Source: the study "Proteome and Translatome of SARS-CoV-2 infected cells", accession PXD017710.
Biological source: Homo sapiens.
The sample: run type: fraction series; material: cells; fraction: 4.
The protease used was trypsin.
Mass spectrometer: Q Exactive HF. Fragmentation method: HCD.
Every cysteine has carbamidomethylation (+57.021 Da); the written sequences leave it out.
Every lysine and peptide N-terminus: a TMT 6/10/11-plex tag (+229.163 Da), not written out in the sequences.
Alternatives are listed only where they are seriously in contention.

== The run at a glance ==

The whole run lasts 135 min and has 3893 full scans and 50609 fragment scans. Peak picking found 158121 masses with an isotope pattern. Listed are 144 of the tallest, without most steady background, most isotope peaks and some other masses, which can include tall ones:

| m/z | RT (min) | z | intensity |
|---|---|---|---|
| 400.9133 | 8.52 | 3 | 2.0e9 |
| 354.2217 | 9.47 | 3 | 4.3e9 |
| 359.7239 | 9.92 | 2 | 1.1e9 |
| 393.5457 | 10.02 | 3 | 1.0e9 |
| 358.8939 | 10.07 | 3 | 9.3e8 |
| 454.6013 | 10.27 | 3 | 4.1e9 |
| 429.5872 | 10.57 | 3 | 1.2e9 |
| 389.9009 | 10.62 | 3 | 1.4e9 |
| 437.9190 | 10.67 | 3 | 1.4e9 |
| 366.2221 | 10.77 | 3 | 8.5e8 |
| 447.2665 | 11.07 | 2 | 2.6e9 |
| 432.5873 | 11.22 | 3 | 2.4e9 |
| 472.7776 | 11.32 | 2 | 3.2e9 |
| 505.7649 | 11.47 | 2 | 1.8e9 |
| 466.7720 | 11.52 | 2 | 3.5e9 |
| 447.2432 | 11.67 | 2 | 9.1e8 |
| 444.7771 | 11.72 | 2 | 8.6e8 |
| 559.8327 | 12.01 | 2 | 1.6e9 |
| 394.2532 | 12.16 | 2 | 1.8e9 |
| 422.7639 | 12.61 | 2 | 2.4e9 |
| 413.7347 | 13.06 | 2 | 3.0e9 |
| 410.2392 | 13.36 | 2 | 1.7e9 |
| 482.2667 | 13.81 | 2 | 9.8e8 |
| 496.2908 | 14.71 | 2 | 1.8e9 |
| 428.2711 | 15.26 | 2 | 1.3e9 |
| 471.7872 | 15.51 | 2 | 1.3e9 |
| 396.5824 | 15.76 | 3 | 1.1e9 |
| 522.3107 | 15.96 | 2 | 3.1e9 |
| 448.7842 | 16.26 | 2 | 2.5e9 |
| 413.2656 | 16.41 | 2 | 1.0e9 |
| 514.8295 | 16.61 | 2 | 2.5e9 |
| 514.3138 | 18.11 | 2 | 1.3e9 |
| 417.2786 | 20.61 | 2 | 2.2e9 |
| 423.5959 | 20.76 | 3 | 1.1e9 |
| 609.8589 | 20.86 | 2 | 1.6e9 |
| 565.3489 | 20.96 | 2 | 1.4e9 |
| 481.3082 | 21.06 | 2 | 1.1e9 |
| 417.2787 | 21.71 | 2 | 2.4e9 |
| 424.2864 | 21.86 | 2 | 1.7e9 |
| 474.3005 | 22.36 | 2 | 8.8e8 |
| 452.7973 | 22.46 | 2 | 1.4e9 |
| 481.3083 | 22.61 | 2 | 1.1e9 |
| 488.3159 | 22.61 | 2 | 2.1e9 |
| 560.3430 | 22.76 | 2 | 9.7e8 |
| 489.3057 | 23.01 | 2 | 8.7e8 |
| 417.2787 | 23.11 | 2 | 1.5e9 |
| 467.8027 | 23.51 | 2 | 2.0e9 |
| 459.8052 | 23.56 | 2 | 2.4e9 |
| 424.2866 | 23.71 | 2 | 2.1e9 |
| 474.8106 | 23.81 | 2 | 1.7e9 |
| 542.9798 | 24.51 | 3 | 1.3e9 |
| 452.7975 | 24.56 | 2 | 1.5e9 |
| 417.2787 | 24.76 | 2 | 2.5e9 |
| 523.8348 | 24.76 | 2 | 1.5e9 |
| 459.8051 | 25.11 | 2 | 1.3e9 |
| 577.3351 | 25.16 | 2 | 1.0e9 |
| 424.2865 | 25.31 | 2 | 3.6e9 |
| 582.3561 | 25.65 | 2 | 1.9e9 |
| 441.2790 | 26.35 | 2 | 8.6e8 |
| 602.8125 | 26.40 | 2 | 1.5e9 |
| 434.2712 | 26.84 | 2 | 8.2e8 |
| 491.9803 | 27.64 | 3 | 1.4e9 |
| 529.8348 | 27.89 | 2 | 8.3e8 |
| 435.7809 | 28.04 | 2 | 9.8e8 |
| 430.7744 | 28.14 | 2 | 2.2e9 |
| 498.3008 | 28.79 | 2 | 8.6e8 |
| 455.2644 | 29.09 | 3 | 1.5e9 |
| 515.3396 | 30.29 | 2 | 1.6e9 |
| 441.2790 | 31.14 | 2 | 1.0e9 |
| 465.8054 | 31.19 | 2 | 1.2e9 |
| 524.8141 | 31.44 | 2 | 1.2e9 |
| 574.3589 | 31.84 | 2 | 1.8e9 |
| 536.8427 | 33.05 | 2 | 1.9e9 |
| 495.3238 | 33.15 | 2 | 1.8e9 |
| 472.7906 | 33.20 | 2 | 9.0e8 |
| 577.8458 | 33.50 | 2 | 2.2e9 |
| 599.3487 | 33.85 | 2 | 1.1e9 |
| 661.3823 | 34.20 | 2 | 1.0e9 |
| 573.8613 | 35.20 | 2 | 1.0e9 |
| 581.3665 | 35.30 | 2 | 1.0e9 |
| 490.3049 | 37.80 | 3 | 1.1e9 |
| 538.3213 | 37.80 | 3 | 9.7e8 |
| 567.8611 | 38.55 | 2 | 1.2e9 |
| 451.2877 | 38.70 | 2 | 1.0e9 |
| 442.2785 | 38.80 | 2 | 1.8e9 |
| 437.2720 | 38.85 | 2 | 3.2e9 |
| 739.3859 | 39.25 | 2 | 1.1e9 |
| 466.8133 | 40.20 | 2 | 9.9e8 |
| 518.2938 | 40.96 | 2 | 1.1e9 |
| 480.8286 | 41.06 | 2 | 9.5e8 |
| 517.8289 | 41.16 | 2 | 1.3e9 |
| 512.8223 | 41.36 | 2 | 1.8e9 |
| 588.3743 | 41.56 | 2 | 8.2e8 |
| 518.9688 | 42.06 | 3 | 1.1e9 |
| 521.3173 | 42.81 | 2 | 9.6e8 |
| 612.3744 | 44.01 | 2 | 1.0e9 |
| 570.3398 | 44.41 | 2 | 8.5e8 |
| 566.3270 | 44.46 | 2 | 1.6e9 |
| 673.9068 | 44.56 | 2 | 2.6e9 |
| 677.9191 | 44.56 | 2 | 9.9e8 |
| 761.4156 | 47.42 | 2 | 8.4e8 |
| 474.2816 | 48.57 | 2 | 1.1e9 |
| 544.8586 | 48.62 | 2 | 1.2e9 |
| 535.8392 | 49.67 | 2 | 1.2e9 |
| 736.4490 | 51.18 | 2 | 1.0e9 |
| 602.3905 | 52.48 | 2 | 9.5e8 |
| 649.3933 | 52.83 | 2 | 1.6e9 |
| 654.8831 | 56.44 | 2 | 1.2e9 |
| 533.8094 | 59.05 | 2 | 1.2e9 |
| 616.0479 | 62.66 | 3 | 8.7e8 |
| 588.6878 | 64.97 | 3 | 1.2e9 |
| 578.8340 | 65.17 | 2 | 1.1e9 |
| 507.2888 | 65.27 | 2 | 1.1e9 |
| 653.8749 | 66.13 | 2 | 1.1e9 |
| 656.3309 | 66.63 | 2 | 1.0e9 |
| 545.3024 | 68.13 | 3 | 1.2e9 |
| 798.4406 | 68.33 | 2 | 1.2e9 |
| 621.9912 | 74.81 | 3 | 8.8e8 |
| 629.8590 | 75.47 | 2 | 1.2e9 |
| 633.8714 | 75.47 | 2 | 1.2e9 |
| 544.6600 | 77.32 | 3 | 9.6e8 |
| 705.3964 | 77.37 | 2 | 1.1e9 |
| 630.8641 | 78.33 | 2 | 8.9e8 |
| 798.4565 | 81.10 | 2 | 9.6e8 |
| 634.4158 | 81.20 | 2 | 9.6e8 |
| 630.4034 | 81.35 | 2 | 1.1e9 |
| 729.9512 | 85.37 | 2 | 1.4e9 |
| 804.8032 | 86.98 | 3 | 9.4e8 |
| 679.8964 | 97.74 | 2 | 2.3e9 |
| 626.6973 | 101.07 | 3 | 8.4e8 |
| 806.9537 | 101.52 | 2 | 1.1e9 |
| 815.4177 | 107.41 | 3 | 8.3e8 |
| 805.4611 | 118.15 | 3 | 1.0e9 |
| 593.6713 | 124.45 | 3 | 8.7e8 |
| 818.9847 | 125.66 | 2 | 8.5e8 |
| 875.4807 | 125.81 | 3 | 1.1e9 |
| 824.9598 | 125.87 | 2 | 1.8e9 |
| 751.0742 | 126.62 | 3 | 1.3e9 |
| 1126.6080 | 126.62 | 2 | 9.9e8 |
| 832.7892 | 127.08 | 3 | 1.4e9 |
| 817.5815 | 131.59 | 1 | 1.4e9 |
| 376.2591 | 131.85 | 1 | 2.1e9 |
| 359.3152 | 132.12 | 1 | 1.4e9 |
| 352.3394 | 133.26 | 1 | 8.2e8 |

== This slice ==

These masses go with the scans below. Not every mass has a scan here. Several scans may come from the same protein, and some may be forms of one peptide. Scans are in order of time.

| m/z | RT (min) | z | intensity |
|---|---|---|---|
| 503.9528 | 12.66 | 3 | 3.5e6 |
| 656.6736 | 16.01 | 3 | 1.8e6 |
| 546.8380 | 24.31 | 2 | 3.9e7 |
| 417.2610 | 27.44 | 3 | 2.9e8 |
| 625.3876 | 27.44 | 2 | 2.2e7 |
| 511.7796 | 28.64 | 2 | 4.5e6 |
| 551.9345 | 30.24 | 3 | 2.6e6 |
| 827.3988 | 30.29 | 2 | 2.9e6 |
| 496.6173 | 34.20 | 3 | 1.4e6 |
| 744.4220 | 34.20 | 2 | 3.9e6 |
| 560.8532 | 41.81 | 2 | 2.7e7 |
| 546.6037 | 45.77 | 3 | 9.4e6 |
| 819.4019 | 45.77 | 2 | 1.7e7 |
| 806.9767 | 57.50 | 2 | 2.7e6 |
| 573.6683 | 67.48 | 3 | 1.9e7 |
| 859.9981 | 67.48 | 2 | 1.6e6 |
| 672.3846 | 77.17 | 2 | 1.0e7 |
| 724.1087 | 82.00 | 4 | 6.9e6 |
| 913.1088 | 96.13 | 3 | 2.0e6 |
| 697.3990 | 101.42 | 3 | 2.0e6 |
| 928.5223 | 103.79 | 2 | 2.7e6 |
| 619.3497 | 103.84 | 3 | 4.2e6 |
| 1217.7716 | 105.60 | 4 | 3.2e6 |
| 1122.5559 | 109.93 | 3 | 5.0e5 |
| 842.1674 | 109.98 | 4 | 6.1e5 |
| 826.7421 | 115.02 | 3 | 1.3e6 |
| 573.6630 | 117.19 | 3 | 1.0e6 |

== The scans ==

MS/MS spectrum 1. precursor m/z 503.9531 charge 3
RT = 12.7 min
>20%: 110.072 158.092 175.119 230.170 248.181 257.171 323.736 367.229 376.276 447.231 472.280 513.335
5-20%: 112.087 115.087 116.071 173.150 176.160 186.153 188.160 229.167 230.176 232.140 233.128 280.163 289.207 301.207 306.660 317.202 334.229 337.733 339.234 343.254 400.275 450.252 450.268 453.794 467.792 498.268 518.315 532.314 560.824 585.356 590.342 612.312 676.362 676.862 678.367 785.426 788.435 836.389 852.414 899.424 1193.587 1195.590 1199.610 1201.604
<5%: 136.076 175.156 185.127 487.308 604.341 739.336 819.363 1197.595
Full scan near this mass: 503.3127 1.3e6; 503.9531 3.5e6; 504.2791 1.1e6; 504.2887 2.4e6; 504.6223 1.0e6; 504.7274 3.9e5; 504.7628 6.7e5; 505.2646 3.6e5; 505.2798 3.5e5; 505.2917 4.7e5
Assignments: 175.119 y_1, 447.231 y_4, 739.336 y_6, 836.389 y_7, 317.202 b_1, 337.733 b_2++, 467.792 b_4++, 532.314 b_5++, 560.824 b_6++, 604.341 b_7++, 158.092 y_1-NH3, 819.363 y_7-NH3, 289.207 a_1, 112.087 imm R-NH3, 136.076 imm Y, 230.170 whole tag
Likeliest peptide: SKPYEGSQR
Confidence: 0.99
Could also be: none in contention
Source protein: Dedicator of cytokinesis protein 5 (DOCK5, Q9H7D0)

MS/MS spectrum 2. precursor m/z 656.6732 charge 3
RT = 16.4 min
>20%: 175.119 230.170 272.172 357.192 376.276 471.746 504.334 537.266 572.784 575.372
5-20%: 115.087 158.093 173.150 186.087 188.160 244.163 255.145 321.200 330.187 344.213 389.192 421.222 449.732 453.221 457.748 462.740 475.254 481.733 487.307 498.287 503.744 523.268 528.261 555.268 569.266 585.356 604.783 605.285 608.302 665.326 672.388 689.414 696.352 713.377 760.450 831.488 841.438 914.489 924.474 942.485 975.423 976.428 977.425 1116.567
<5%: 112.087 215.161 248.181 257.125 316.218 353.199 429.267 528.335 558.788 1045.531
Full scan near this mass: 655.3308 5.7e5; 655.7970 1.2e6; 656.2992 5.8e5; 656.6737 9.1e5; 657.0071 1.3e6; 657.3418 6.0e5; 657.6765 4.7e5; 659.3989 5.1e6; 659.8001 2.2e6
Assignments: 376.276 y_1, 504.334 y_2, 575.372 y_3, 689.414 y_4, 760.450 y_5, 831.488 y_6, 389.192 b_4++, 453.221 b_5++, 503.744 b_6++, 569.266 b_7++, 604.783 b_8++, 487.307 y_2-NH3, 672.388 y_4-NH3, 498.287 b_2-NH3, 713.377 b_4-CH4SO, 841.438 b_5-CH4SO, 942.485 b_6-CH4SO, 257.125 int AAN, 112.087 imm R-NH3, 230.170 whole tag, 605.285 b_8++ isotope
Likeliest peptide: REM(+15.99)DQTMAANAQK
Confidence: 0.99
Could also be: none in contention
Source protein: UMP-CMP kinase (CMPK1, P30085)

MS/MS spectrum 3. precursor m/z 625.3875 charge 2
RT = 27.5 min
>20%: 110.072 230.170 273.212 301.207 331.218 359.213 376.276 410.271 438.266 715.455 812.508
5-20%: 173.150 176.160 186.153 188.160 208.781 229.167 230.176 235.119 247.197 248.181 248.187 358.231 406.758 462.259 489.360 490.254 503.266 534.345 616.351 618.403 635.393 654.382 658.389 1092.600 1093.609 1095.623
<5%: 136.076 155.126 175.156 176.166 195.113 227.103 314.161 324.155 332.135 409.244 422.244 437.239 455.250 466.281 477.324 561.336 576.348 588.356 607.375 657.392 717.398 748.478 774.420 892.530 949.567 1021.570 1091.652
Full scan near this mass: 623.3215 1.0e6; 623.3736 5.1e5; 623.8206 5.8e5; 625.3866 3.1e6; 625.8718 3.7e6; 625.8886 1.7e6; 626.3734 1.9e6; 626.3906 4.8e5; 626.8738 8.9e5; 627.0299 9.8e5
Assignments: 376.276 y_1, 489.360 y_2, 618.403 y_3, 715.455 y_4, 358.231 y_4++, 812.508 y_5, 406.758 y_5++, 949.567 y_6, 301.207 b_1, 438.266 b_2, 466.281 y_6-H2O++, 273.212 a_1, 410.271 a_2, 195.113 int PP, 227.103 int PE, 235.119 int HP, 324.155 int PPE, 437.239 int PPEL, 110.072 imm H, 230.170 whole tag
Likeliest peptide: AHPPELK
Confidence: 0.99
Could also be: none in contention
Source protein: Putative small nuclear ribonucleoprotein G-like protein 15 (SNRPGP15, A8MWD9) (or a close relative)

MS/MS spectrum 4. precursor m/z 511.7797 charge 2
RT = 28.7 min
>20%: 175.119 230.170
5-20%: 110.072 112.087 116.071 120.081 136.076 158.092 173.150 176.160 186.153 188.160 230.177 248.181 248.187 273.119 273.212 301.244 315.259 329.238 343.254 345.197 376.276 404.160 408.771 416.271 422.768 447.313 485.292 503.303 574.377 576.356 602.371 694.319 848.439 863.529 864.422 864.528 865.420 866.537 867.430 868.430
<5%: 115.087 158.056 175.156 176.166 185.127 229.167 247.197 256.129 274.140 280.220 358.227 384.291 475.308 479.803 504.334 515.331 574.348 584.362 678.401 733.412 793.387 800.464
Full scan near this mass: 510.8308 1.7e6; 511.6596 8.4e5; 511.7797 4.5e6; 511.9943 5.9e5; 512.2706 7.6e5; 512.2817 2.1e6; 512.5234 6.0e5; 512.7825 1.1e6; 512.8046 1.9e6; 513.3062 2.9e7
Assignments: 175.119 y_1, 694.319 y_6, 329.238 b_1, 416.271 b_2, 503.303 b_3, 602.371 b_4, 733.412 b_5, 848.439 b_6, 158.092 y_1-NH3, 273.119 y_2-NH3, 404.160 y_3-NH3, 485.292 b_3-H2O, 584.362 b_4-H2O, 301.244 a_1, 475.308 a_3, 574.377 a_4, 256.129 int SSV-H2O, 274.140 int SSV, 112.087 imm R-NH3, 230.170 whole tag
Likeliest peptide: VSSVMDR
Confidence: 0.99
Could also be: none in contention
Source protein: Charged multivesicular body protein 1a (CHMP1A, Q9HD42)

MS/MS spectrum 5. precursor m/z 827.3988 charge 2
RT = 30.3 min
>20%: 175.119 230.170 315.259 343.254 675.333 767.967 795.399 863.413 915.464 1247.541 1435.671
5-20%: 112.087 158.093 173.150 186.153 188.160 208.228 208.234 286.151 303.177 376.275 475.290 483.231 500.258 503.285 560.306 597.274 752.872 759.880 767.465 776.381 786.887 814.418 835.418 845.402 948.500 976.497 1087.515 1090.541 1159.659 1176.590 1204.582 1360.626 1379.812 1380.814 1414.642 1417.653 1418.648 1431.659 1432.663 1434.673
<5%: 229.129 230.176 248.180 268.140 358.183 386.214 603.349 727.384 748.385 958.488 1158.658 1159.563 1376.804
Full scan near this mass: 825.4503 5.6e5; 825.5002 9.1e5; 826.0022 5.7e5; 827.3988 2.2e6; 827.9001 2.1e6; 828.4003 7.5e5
Assignments: 175.119 y_1, 303.177 y_2, 343.254 b_1, 503.285 b_2, 560.306 b_3, 675.333 b_4, 776.381 b_5, 863.413 b_6, 976.497 b_7, 1090.541 b_8, 1204.582 b_9, 158.093 y_1-NH3, 286.151 y_2-NH3, 386.214 y_3-CH4SO, 500.258 y_4-CH4SO, 727.384 y_6-CH4SO, 814.418 y_7-CH4SO, 915.464 y_8-CH4SO, 1087.515 y_10-CH4SO, 1247.541 y_11-CH4SO, 845.402 b_6-H2O, 958.488 b_7-H2O, 315.259 a_1, 475.290 a_2, 748.385 a_5, 835.418 a_6, 948.500 a_7, 1176.590 a_9, 795.399 p-CH4SO++, 112.087 imm R-NH3, 230.170 whole tag
Likeliest peptide: LCGDTSLNNM(+15.99)QR
Confidence: 0.99
Could also be: none in contention
Source protein: Importin-5 (IPO5, O00410)

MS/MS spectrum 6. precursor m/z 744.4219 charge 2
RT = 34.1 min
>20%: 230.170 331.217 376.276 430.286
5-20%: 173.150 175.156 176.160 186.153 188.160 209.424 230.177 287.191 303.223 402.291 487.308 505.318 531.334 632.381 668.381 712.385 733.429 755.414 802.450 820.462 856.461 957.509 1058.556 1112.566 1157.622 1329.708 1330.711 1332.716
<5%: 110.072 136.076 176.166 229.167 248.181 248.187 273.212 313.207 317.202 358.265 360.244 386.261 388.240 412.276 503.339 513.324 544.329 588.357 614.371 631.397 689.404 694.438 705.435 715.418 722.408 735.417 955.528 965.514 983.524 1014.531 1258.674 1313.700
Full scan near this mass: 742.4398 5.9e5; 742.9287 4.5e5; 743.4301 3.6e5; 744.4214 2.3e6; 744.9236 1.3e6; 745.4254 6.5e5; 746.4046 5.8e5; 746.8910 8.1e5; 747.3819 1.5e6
Assignments: 376.276 y_1, 505.318 y_2, 668.381 y_3, 755.414 y_4, 856.461 y_5, 957.509 y_6, 1058.556 y_7, 1157.622 y_8, 331.217 b_1, 430.286 b_2, 531.334 b_3, 632.381 b_4, 733.429 b_5, 820.462 b_6, 983.524 b_7, 1112.566 b_8, 358.265 y_1-H2O, 487.308 y_2-H2O, 412.276 b_2-H2O, 513.324 b_3-H2O, 614.371 b_4-H2O, 715.418 b_5-H2O, 802.450 b_6-H2O, 965.514 b_7-H2O, 303.223 a_1, 402.291 a_2, 503.339 a_3, 705.435 a_5, 955.528 a_7, 735.417 p-H2O++, 136.076 imm Y, 230.170 whole tag
Likeliest peptide: TVTTTSYEK
Confidence: 0.99
Could also be: none in contention
Source protein: Nuclear factor of activated T-cells, cytoplasmic 2 (NFATC2, Q13469)

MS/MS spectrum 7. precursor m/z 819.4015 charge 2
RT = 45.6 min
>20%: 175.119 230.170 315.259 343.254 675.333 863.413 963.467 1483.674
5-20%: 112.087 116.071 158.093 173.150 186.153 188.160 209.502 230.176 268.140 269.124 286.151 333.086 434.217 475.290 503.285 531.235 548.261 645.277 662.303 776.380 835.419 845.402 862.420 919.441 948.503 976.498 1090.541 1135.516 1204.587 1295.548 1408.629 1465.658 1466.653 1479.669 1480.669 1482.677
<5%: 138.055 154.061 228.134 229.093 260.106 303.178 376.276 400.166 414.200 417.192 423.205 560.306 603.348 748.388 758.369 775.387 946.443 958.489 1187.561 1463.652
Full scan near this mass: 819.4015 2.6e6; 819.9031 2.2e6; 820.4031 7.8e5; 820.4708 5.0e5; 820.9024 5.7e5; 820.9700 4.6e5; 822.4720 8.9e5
Compared with scan 5, this peptide measures about 15.99 Da lighter. Recurring here: that scan's b_4, b_5, b_6, b_7, b_8, b_9, y_1 and y_2.
Assignments: 175.119 y_1, 303.178 y_2, 434.217 y_3, 548.261 y_4, 662.303 y_5, 775.387 y_6, 862.420 y_7, 963.467 y_8, 1135.516 y_10, 1295.548 y_11, 343.254 b_1, 503.285 b_2, 560.306 b_3, 675.333 b_4, 776.380 b_5, 863.413 b_6, 976.498 b_7, 1090.541 b_8, 1204.587 b_9, 158.093 y_1-NH3, 286.151 y_2-NH3, 417.192 y_3-NH3, 531.235 y_4-NH3, 645.277 y_5-NH3, 946.443 y_8-NH3, 758.369 b_5-H2O, 845.402 b_6-H2O, 958.489 b_7-H2O, 1187.561 b_9-NH3, 315.259 a_1, 475.290 a_2, 748.388 a_5, 835.419 a_6, 948.503 a_7, 228.134 int LN, 229.093 int NN, 260.106 int MQ, 333.086 int CGD, 112.087 imm R-NH3, 230.170 whole tag
Likeliest peptide: LCGDTSLNNMQR
Confidence: 0.99
Could also be: none in contention
Source protein: Importin-5 (IPO5, O00410)

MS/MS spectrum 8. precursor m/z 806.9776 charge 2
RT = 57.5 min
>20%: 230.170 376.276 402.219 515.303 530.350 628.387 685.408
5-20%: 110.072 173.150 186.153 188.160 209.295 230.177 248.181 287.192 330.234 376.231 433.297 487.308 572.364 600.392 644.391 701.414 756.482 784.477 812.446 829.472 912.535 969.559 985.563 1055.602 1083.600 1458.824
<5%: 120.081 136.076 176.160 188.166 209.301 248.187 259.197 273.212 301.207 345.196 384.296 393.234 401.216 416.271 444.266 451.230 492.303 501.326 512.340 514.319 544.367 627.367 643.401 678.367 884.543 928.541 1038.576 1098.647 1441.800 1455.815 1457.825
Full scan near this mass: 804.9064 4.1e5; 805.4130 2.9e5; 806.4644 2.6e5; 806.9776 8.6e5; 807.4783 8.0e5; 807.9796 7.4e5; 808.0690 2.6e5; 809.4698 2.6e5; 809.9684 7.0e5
Assignments: 376.276 y_1, 433.297 y_2, 530.350 y_3, 644.391 y_4, 701.414 y_5, 829.472 y_6, 928.541 y_7, 985.563 y_8, 1098.647 y_9, 287.192 b_1, 402.219 b_2, 515.303 b_3, 628.387 b_4, 685.408 b_5, 784.477 b_6, 912.535 b_7, 969.559 b_8, 1083.600 b_9, 416.271 y_2-NH3, 512.340 y_3-H2O, 627.367 y_4-NH3, 812.446 y_6-NH3, 259.197 a_1, 487.308 a_3, 600.392 a_4, 756.482 a_6, 884.543 a_7, 1055.602 a_9, 230.170 whole tag
Likeliest peptide: GDIIGVQGNPGK
Confidence: 0.99
Could also be: none in contention
Source protein: Lysine--tRNA ligase (KARS1, Q15046)

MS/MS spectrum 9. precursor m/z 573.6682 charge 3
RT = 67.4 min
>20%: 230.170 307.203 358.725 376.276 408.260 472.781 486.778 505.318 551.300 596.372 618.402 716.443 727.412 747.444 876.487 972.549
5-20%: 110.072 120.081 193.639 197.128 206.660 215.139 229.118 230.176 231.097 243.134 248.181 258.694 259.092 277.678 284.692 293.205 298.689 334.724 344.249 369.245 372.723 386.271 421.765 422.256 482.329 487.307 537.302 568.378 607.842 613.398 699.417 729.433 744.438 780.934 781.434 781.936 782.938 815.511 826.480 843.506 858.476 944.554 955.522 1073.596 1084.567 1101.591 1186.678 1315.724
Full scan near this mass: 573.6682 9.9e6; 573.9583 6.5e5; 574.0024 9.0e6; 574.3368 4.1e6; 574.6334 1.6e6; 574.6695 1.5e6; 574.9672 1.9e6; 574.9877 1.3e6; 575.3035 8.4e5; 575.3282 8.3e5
Assignments: 376.276 y_1, 505.318 y_2, 618.402 y_3, 747.444 y_4, 876.487 y_5, 386.271 b_1, 193.639 b_1++, 613.398 b_3, 307.203 b_3++, 744.438 b_4, 372.723 b_4++, 843.506 b_5, 422.256 b_5++, 972.549 b_6, 486.778 b_6++, 1101.591 b_7, 551.300 b_7++, 607.842 b_8++, 487.307 y_2-H2O, 729.433 y_4-H2O, 858.476 y_5-H2O, 1315.724 y_9-H2O, 482.329 b_2-NH3, 596.372 b_3-NH3, 298.689 b_3-NH3++, 727.412 b_4-NH3, 826.480 b_5-NH3, 955.522 b_6-NH3, 1084.567 b_7-NH3, 716.443 a_4, 815.511 a_5, 944.554 a_6, 1073.596 a_7, 215.139 int EL-CO, 229.118 int VE, 231.097 int EE-CO, 243.134 int EL, 259.092 int EE, 230.170 whole tag
Likeliest peptide: RINMVEELEK
Confidence: 0.99
Could also be: none in contention
Source protein: Lysine--tRNA ligase (KARS1, Q15046)

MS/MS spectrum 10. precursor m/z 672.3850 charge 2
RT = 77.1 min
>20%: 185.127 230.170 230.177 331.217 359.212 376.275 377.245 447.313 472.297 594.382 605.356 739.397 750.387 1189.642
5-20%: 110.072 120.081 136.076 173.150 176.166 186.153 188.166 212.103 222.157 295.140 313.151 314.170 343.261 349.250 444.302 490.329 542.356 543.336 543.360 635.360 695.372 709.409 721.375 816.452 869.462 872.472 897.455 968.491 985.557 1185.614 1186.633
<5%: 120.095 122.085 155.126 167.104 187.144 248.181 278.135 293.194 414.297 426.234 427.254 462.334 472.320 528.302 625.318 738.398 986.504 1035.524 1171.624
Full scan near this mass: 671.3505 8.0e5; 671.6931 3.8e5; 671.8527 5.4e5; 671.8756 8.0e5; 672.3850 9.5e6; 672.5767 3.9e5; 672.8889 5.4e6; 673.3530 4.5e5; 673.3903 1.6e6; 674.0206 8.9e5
Assignments: 376.275 y_1, 447.313 y_2, 594.382 y_3, 709.409 y_4, 872.472 y_5, 985.557 y_6, 359.212 b_1, 472.297 b_2, 635.360 b_3, 750.387 b_4, 897.455 b_5, 968.491 b_6, 331.217 a_1, 444.302 a_2, 869.462 a_5, 120.081 imm F, 136.076 imm Y, 230.170 whole tag
Likeliest peptide: ELYDFAK
Confidence: 0.99
Could also be: none in contention
Source protein: Cartilage-associated protein (CRTAP, O75718)

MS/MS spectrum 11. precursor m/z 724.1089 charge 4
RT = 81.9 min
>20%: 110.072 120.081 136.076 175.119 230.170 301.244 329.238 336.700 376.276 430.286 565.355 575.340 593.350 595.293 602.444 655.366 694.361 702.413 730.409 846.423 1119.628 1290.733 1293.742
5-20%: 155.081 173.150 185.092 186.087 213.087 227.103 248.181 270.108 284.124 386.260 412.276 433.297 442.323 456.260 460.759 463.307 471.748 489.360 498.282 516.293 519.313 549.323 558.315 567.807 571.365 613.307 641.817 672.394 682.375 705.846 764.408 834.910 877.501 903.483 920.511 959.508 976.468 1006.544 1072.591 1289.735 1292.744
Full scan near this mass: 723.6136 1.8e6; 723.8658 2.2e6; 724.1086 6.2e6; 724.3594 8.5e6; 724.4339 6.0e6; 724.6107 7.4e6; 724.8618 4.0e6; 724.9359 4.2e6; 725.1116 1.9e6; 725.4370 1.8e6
Assignments: 175.119 y_1, 575.340 y_4, 672.394 y_5, 336.700 y_5++, 920.511 y_7, 460.759 y_7++, 567.807 y_9++, 834.910 y_14++, 976.468 y_17++, 329.238 b_1, 430.286 b_2, 593.350 b_3, 730.409 b_4, 471.748 b_6++, 613.307 b_9++, 641.817 b_10++, 705.846 b_11++, 558.315 y_4-NH3, 655.366 y_5-NH3, 903.483 y_7-NH3, 412.276 b_2-H2O, 301.244 a_1, 565.355 a_3, 702.413 a_4, 155.081 int GP, 185.092 int PD-CO, 186.087 int GQ, 213.087 int PD, 227.103 int PE, 270.108 int PDG, 284.124 int GPE, 498.282 int PPFR, 110.072 imm H, 120.081 imm F, 136.076 imm Y, 230.170 whole tag
Likeliest peptide: VTYHPDGPEGQAYDVDFTPPFRR
Confidence: 0.99
Could also be: none in contention
Source protein: Lysine--tRNA ligase (KARS1, Q15046)

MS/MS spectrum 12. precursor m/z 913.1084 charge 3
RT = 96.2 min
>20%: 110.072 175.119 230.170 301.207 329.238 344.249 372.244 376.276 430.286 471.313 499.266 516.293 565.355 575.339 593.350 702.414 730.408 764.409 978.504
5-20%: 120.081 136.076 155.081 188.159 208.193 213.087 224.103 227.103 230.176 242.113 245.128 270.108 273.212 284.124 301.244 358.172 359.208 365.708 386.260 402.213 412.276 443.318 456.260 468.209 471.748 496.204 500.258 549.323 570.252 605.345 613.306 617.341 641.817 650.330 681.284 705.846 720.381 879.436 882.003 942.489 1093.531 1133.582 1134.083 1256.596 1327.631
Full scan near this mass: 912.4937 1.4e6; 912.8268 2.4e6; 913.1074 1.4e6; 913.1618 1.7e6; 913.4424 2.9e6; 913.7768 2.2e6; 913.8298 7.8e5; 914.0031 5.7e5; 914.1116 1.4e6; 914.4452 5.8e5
Compared with scan 11, the neutral mass is about 156.10 Da lighter. Recurring here: scan 11's b_2, b_3, b_4, b_6++, b_9++, b_10++, b_11++ and y_1. Moved by the same mass: scan 11's y_5 to 516.293 (y_4 here), y_7 to 764.409 (y_6 here).
Assignments: 175.119 y_1, 516.293 y_4, 617.341 y_5, 764.409 y_6, 879.436 y_7, 978.504 y_8, 1093.531 y_9, 1256.596 y_10, 1327.631 y_11, 329.238 b_1, 430.286 b_2, 593.350 b_3, 730.408 b_4, 365.708 b_4++, 942.489 b_6, 471.748 b_6++, 500.258 b_7++, 613.306 b_9++, 641.817 b_10++, 705.846 b_11++, 402.213 y_3-NH3, 499.266 y_4-NH3, 412.276 b_2-H2O, 575.339 b_3-H2O, 301.244 a_1, 565.355 a_3, 702.414 a_4, 155.081 int GP, 213.087 int PD, 227.103 int PE, 245.128 int PF, 270.108 int PDG, 284.124 int GPE, 496.204 int PDGPE, 110.072 imm H, 120.081 imm F, 136.076 imm Y, 230.170 whole tag
Likeliest peptide: VTYHPDGPEGQAYDVDFTPPFR
Confidence: 0.99
Could also be: none in contention
Source protein: Lysine--tRNA ligase (KARS1, Q15046)

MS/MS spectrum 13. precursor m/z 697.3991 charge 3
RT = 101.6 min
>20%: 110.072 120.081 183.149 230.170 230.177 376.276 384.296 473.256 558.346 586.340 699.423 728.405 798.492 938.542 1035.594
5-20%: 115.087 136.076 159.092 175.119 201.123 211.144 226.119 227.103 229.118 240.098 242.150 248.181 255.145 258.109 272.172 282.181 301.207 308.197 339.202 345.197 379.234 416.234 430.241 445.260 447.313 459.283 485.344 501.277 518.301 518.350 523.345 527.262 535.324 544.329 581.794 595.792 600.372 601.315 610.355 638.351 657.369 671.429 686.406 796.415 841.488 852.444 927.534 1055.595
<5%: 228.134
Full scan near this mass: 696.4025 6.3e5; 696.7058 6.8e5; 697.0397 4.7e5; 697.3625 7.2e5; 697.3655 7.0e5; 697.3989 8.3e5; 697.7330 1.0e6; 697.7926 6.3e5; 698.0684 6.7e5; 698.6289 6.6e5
Assignments: 175.119 y_1, 272.172 y_2, 430.241 y_4, 501.277 y_5, 657.369 y_7, 728.405 y_8, 841.488 y_9, 938.542 y_10, 1035.594 y_11, 518.301 y_11++, 345.197 b_1, 416.234 b_2, 473.256 b_3, 586.340 b_4, 699.423 b_5, 798.492 b_6, 927.534 b_7, 1055.595 b_8, 255.145 y_2-NH3, 445.260 a_3, 558.346 a_4, 671.429 a_5, 183.149 int PL-CO, 201.123 int VE-CO, 211.144 int PL, 226.119 int QP, 228.134 int AGV, 229.118 int VE, 240.098 int EQ-H2O, 242.150 int AGL, 258.109 int EQ, 282.181 int PLA, 308.197 int PPL, 339.202 int PLAG, 379.234 int PPLA, 535.324 int PPLAGV, 230.170 whole tag
Likeliest peptide: DAGLLVEQPPLAGVAASPR
Confidence: 0.99
Could also be: none in contention
Source protein: Nuclear factor of activated T-cells, cytoplasmic 2 (NFATC2, Q13469)

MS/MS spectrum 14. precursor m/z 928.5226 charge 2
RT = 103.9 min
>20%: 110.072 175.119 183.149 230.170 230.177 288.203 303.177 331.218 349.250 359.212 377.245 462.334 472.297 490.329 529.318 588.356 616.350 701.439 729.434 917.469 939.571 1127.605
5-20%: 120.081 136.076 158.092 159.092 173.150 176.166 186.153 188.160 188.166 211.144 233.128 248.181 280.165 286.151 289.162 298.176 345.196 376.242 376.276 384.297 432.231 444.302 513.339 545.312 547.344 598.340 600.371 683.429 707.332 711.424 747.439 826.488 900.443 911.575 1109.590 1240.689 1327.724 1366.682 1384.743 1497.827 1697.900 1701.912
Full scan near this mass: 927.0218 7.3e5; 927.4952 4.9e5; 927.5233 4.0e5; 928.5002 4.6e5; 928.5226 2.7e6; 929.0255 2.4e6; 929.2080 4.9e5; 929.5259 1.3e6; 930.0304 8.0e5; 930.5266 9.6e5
Assignments: 175.119 y_1, 303.177 y_2, 707.332 y_6, 917.469 y_8, 1127.605 y_10, 1240.689 y_11, 1327.724 y_12, 1384.743 y_13, 1497.827 y_14, 359.212 b_1, 472.297 b_2, 529.318 b_3, 616.350 b_4, 729.434 b_5, 826.488 b_6, 939.571 b_7, 158.092 y_1-NH3, 286.151 y_2-NH3, 900.443 y_8-NH3, 1109.590 y_10-H2O, 598.340 b_4-H2O, 711.424 b_5-H2O, 331.218 a_1, 444.302 a_2, 588.356 a_4, 701.439 a_5, 911.575 a_7, 183.149 int LP-CO, 211.144 int LP, 280.165 int SLP-H2O, 298.176 int SLP, 230.170 whole tag
Likeliest peptide: ELGSLPLPLSTSEQR
Confidence: 0.99
Could also be: none in contention
Source protein: Syntaxin-12 (STX12, Q86Y82)

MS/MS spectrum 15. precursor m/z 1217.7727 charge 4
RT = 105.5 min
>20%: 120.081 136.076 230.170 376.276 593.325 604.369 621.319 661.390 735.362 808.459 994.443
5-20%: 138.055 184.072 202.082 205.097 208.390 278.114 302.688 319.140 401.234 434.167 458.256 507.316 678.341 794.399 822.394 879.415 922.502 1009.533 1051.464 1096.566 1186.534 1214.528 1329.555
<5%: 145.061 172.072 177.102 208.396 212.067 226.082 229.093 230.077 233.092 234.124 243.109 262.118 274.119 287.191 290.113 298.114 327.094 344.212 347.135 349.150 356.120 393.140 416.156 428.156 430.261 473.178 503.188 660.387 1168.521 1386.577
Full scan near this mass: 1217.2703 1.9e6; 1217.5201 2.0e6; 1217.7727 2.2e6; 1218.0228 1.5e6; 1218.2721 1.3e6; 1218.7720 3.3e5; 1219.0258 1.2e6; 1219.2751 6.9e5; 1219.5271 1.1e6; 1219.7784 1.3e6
Assignments: none made
Likeliest peptide: no peptide assigned

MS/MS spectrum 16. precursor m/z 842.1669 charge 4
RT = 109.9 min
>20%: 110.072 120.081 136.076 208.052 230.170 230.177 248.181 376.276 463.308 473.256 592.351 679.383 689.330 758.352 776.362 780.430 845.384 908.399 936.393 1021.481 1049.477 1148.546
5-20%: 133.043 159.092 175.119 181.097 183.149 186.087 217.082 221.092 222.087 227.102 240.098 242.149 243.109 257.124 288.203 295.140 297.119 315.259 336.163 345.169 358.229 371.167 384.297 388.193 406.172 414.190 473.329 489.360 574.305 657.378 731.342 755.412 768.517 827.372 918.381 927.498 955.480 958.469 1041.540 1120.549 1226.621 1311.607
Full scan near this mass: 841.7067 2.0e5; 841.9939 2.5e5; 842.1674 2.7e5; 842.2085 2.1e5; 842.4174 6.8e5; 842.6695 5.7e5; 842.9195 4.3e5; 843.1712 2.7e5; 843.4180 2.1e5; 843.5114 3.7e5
Assignments: 376.276 y_1, 463.308 y_2, 592.351 y_3, 679.383 y_4, 780.430 y_5, 927.498 y_6, 1041.540 y_7, 1226.621 y_9, 358.229 b_1, 473.256 b_2, 574.305 b_3, 689.330 b_4, 776.362 b_5, 936.393 b_6, 1049.477 b_7, 1148.546 b_8, 1311.607 b_9, 758.352 b_5-H2O, 918.381 b_6-H2O, 908.399 a_6, 1021.481 a_7, 1120.549 a_8, 186.087 int GQ, 217.082 int DT, 221.092 int YG, 243.109 int QN, 257.124 int QQ, 371.167 int GGQQ, 406.172 int YGGQ, 120.081 imm F, 133.043 imm C(cam), 136.076 imm Y, 230.170 whole tag
Likeliest peptide: QDTDSCLVYGGQQMILTGQNFTSESK
Confidence: 0.99
Could also be: none in contention
Source protein: Nuclear factor of activated T-cells, cytoplasmic 2 (NFATC2, Q13469)

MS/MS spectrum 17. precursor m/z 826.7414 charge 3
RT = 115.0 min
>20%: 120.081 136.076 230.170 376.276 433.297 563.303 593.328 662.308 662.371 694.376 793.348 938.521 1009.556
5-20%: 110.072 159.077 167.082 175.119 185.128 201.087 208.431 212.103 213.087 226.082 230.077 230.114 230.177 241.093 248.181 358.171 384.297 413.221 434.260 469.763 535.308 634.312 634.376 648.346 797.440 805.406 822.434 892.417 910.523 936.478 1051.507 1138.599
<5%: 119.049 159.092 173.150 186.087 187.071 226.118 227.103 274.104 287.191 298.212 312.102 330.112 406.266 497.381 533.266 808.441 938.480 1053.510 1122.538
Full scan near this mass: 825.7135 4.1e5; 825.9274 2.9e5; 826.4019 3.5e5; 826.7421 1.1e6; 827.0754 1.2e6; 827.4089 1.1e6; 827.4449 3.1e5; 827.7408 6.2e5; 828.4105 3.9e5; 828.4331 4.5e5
Assignments: 376.276 y_1, 433.297 y_2, 593.328 y_3, 694.376 y_4, 822.434 y_5, 936.478 y_6, 1051.507 y_7, 1122.538 y_8, 287.191 b_1, 434.260 b_2, 563.303 b_3, 662.371 b_4, 938.521 b_6, 1009.556 b_7, 1138.599 b_8, 805.406 y_5-NH3, 406.266 a_2, 535.308 a_3, 634.376 a_4, 910.523 a_6, 159.077 int SA, 185.128 int LA, 187.071 int AD, 201.087 int AE, 212.103 int QT-H2O, 230.077 int DN, 230.114 int QT, 274.104 int SAD, 120.081 imm F, 136.076 imm Y, 230.170 whole tag
Likeliest peptide: GFEVYLAEMSADNQTCGK
Confidence: 0.99
Could also be: none in contention
Source protein: YLP motif-containing protein 1 (YLPM1, P49750)

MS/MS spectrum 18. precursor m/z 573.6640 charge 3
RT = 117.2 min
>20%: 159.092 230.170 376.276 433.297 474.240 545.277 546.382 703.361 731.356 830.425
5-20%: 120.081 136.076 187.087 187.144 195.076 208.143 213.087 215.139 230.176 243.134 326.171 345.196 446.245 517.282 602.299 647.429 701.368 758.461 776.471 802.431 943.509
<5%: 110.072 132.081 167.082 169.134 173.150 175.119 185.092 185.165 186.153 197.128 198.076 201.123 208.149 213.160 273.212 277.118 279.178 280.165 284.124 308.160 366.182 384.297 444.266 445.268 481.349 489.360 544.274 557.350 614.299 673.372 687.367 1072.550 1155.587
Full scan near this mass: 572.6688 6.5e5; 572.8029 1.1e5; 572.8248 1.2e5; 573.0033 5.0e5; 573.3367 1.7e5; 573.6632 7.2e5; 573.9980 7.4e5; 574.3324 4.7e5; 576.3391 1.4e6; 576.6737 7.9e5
Assignments: 376.276 y_1, 433.297 y_2, 546.382 y_3, 647.429 y_4, 776.471 y_5, 345.196 b_1, 474.240 b_2, 545.277 b_3, 731.356 b_4, 830.425 b_5, 943.509 b_6, 1072.550 b_7, 758.461 y_5-H2O, 1155.587 b_8-H2O, 446.245 a_2, 517.282 a_3, 703.361 a_4, 802.431 a_5, 185.165 int VL-CO, 187.144 int TI-CO, 197.128 int TI-H2O, 213.160 int VL, 215.139 int TI, 243.134 int LE, 159.092 imm W, 230.170 whole tag
Likeliest peptide: DEAWVLETIGK
Confidence: 0.99
Could also be: none in contention
Source protein: Secernin-1 (SCRN1, Q12765)

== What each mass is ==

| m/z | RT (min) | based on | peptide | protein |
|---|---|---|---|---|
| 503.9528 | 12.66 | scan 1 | SKPYEGSQR | DOCK5 |
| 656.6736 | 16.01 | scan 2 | REM(+15.99)DQTMAANAQK | CMPK1 |
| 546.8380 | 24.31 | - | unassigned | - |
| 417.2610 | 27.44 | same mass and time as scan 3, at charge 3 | AHPPELK | SNRPGP15 (or a close relative) |
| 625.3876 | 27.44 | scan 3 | AHPPELK | SNRPGP15 (or a close relative) |
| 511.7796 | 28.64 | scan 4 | VSSVMDR | CHMP1A |
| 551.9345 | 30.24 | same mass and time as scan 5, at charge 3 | LCGDTSLNNM(+15.99)QR | IPO5 |
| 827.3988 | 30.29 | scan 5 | LCGDTSLNNM(+15.99)QR | IPO5 |
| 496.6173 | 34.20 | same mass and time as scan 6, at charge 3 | TVTTTSYEK | NFATC2 |
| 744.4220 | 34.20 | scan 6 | TVTTTSYEK | NFATC2 |
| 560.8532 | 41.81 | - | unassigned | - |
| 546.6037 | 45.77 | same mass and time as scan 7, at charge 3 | LCGDTSLNNMQR | IPO5 |
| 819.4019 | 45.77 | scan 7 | LCGDTSLNNMQR | IPO5 |
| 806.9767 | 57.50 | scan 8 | GDIIGVQGNPGK | KARS1 |
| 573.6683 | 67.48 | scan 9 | RINMVEELEK | KARS1 |
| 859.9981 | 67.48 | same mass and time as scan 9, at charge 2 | RINMVEELEK | KARS1 |
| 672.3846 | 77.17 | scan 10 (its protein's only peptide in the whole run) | ELYDFAK | CRTAP (rests on one peptide) |
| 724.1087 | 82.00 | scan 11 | VTYHPDGPEGQAYDVDFTPPFRR | KARS1 |
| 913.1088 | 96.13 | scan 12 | VTYHPDGPEGQAYDVDFTPPFR | KARS1 |
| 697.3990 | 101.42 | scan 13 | DAGLLVEQPPLAGVAASPR | NFATC2 |
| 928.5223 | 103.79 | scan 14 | ELGSLPLPLSTSEQR | STX12 |
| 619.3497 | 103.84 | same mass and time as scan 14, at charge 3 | ELGSLPLPLSTSEQR | STX12 |
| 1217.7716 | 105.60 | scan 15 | unassigned | - |
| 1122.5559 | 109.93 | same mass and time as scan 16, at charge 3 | QDTDSCLVYGGQQMILTGQNFTSESK | NFATC2 |
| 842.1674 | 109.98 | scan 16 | QDTDSCLVYGGQQMILTGQNFTSESK | NFATC2 |
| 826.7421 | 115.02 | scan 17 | GFEVYLAEMSADNQTCGK | YLPM1 |
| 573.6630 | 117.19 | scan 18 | DEAWVLETIGK | SCRN1 |

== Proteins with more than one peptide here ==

- Scans 6, 13 and 16: 3 peptides of Nuclear factor of activated T-cells, cytoplasmic 2 (NFATC2, Q13469). These scans cover residues 132-150, 483-491 and 583-608 of its 925 residues.
- Scans 8, 9, 11 and 12: 4 peptides of Lysine--tRNA ligase (KARS1, Q15046). These scans cover residues 179-190 and 371-402 of its 597 residues.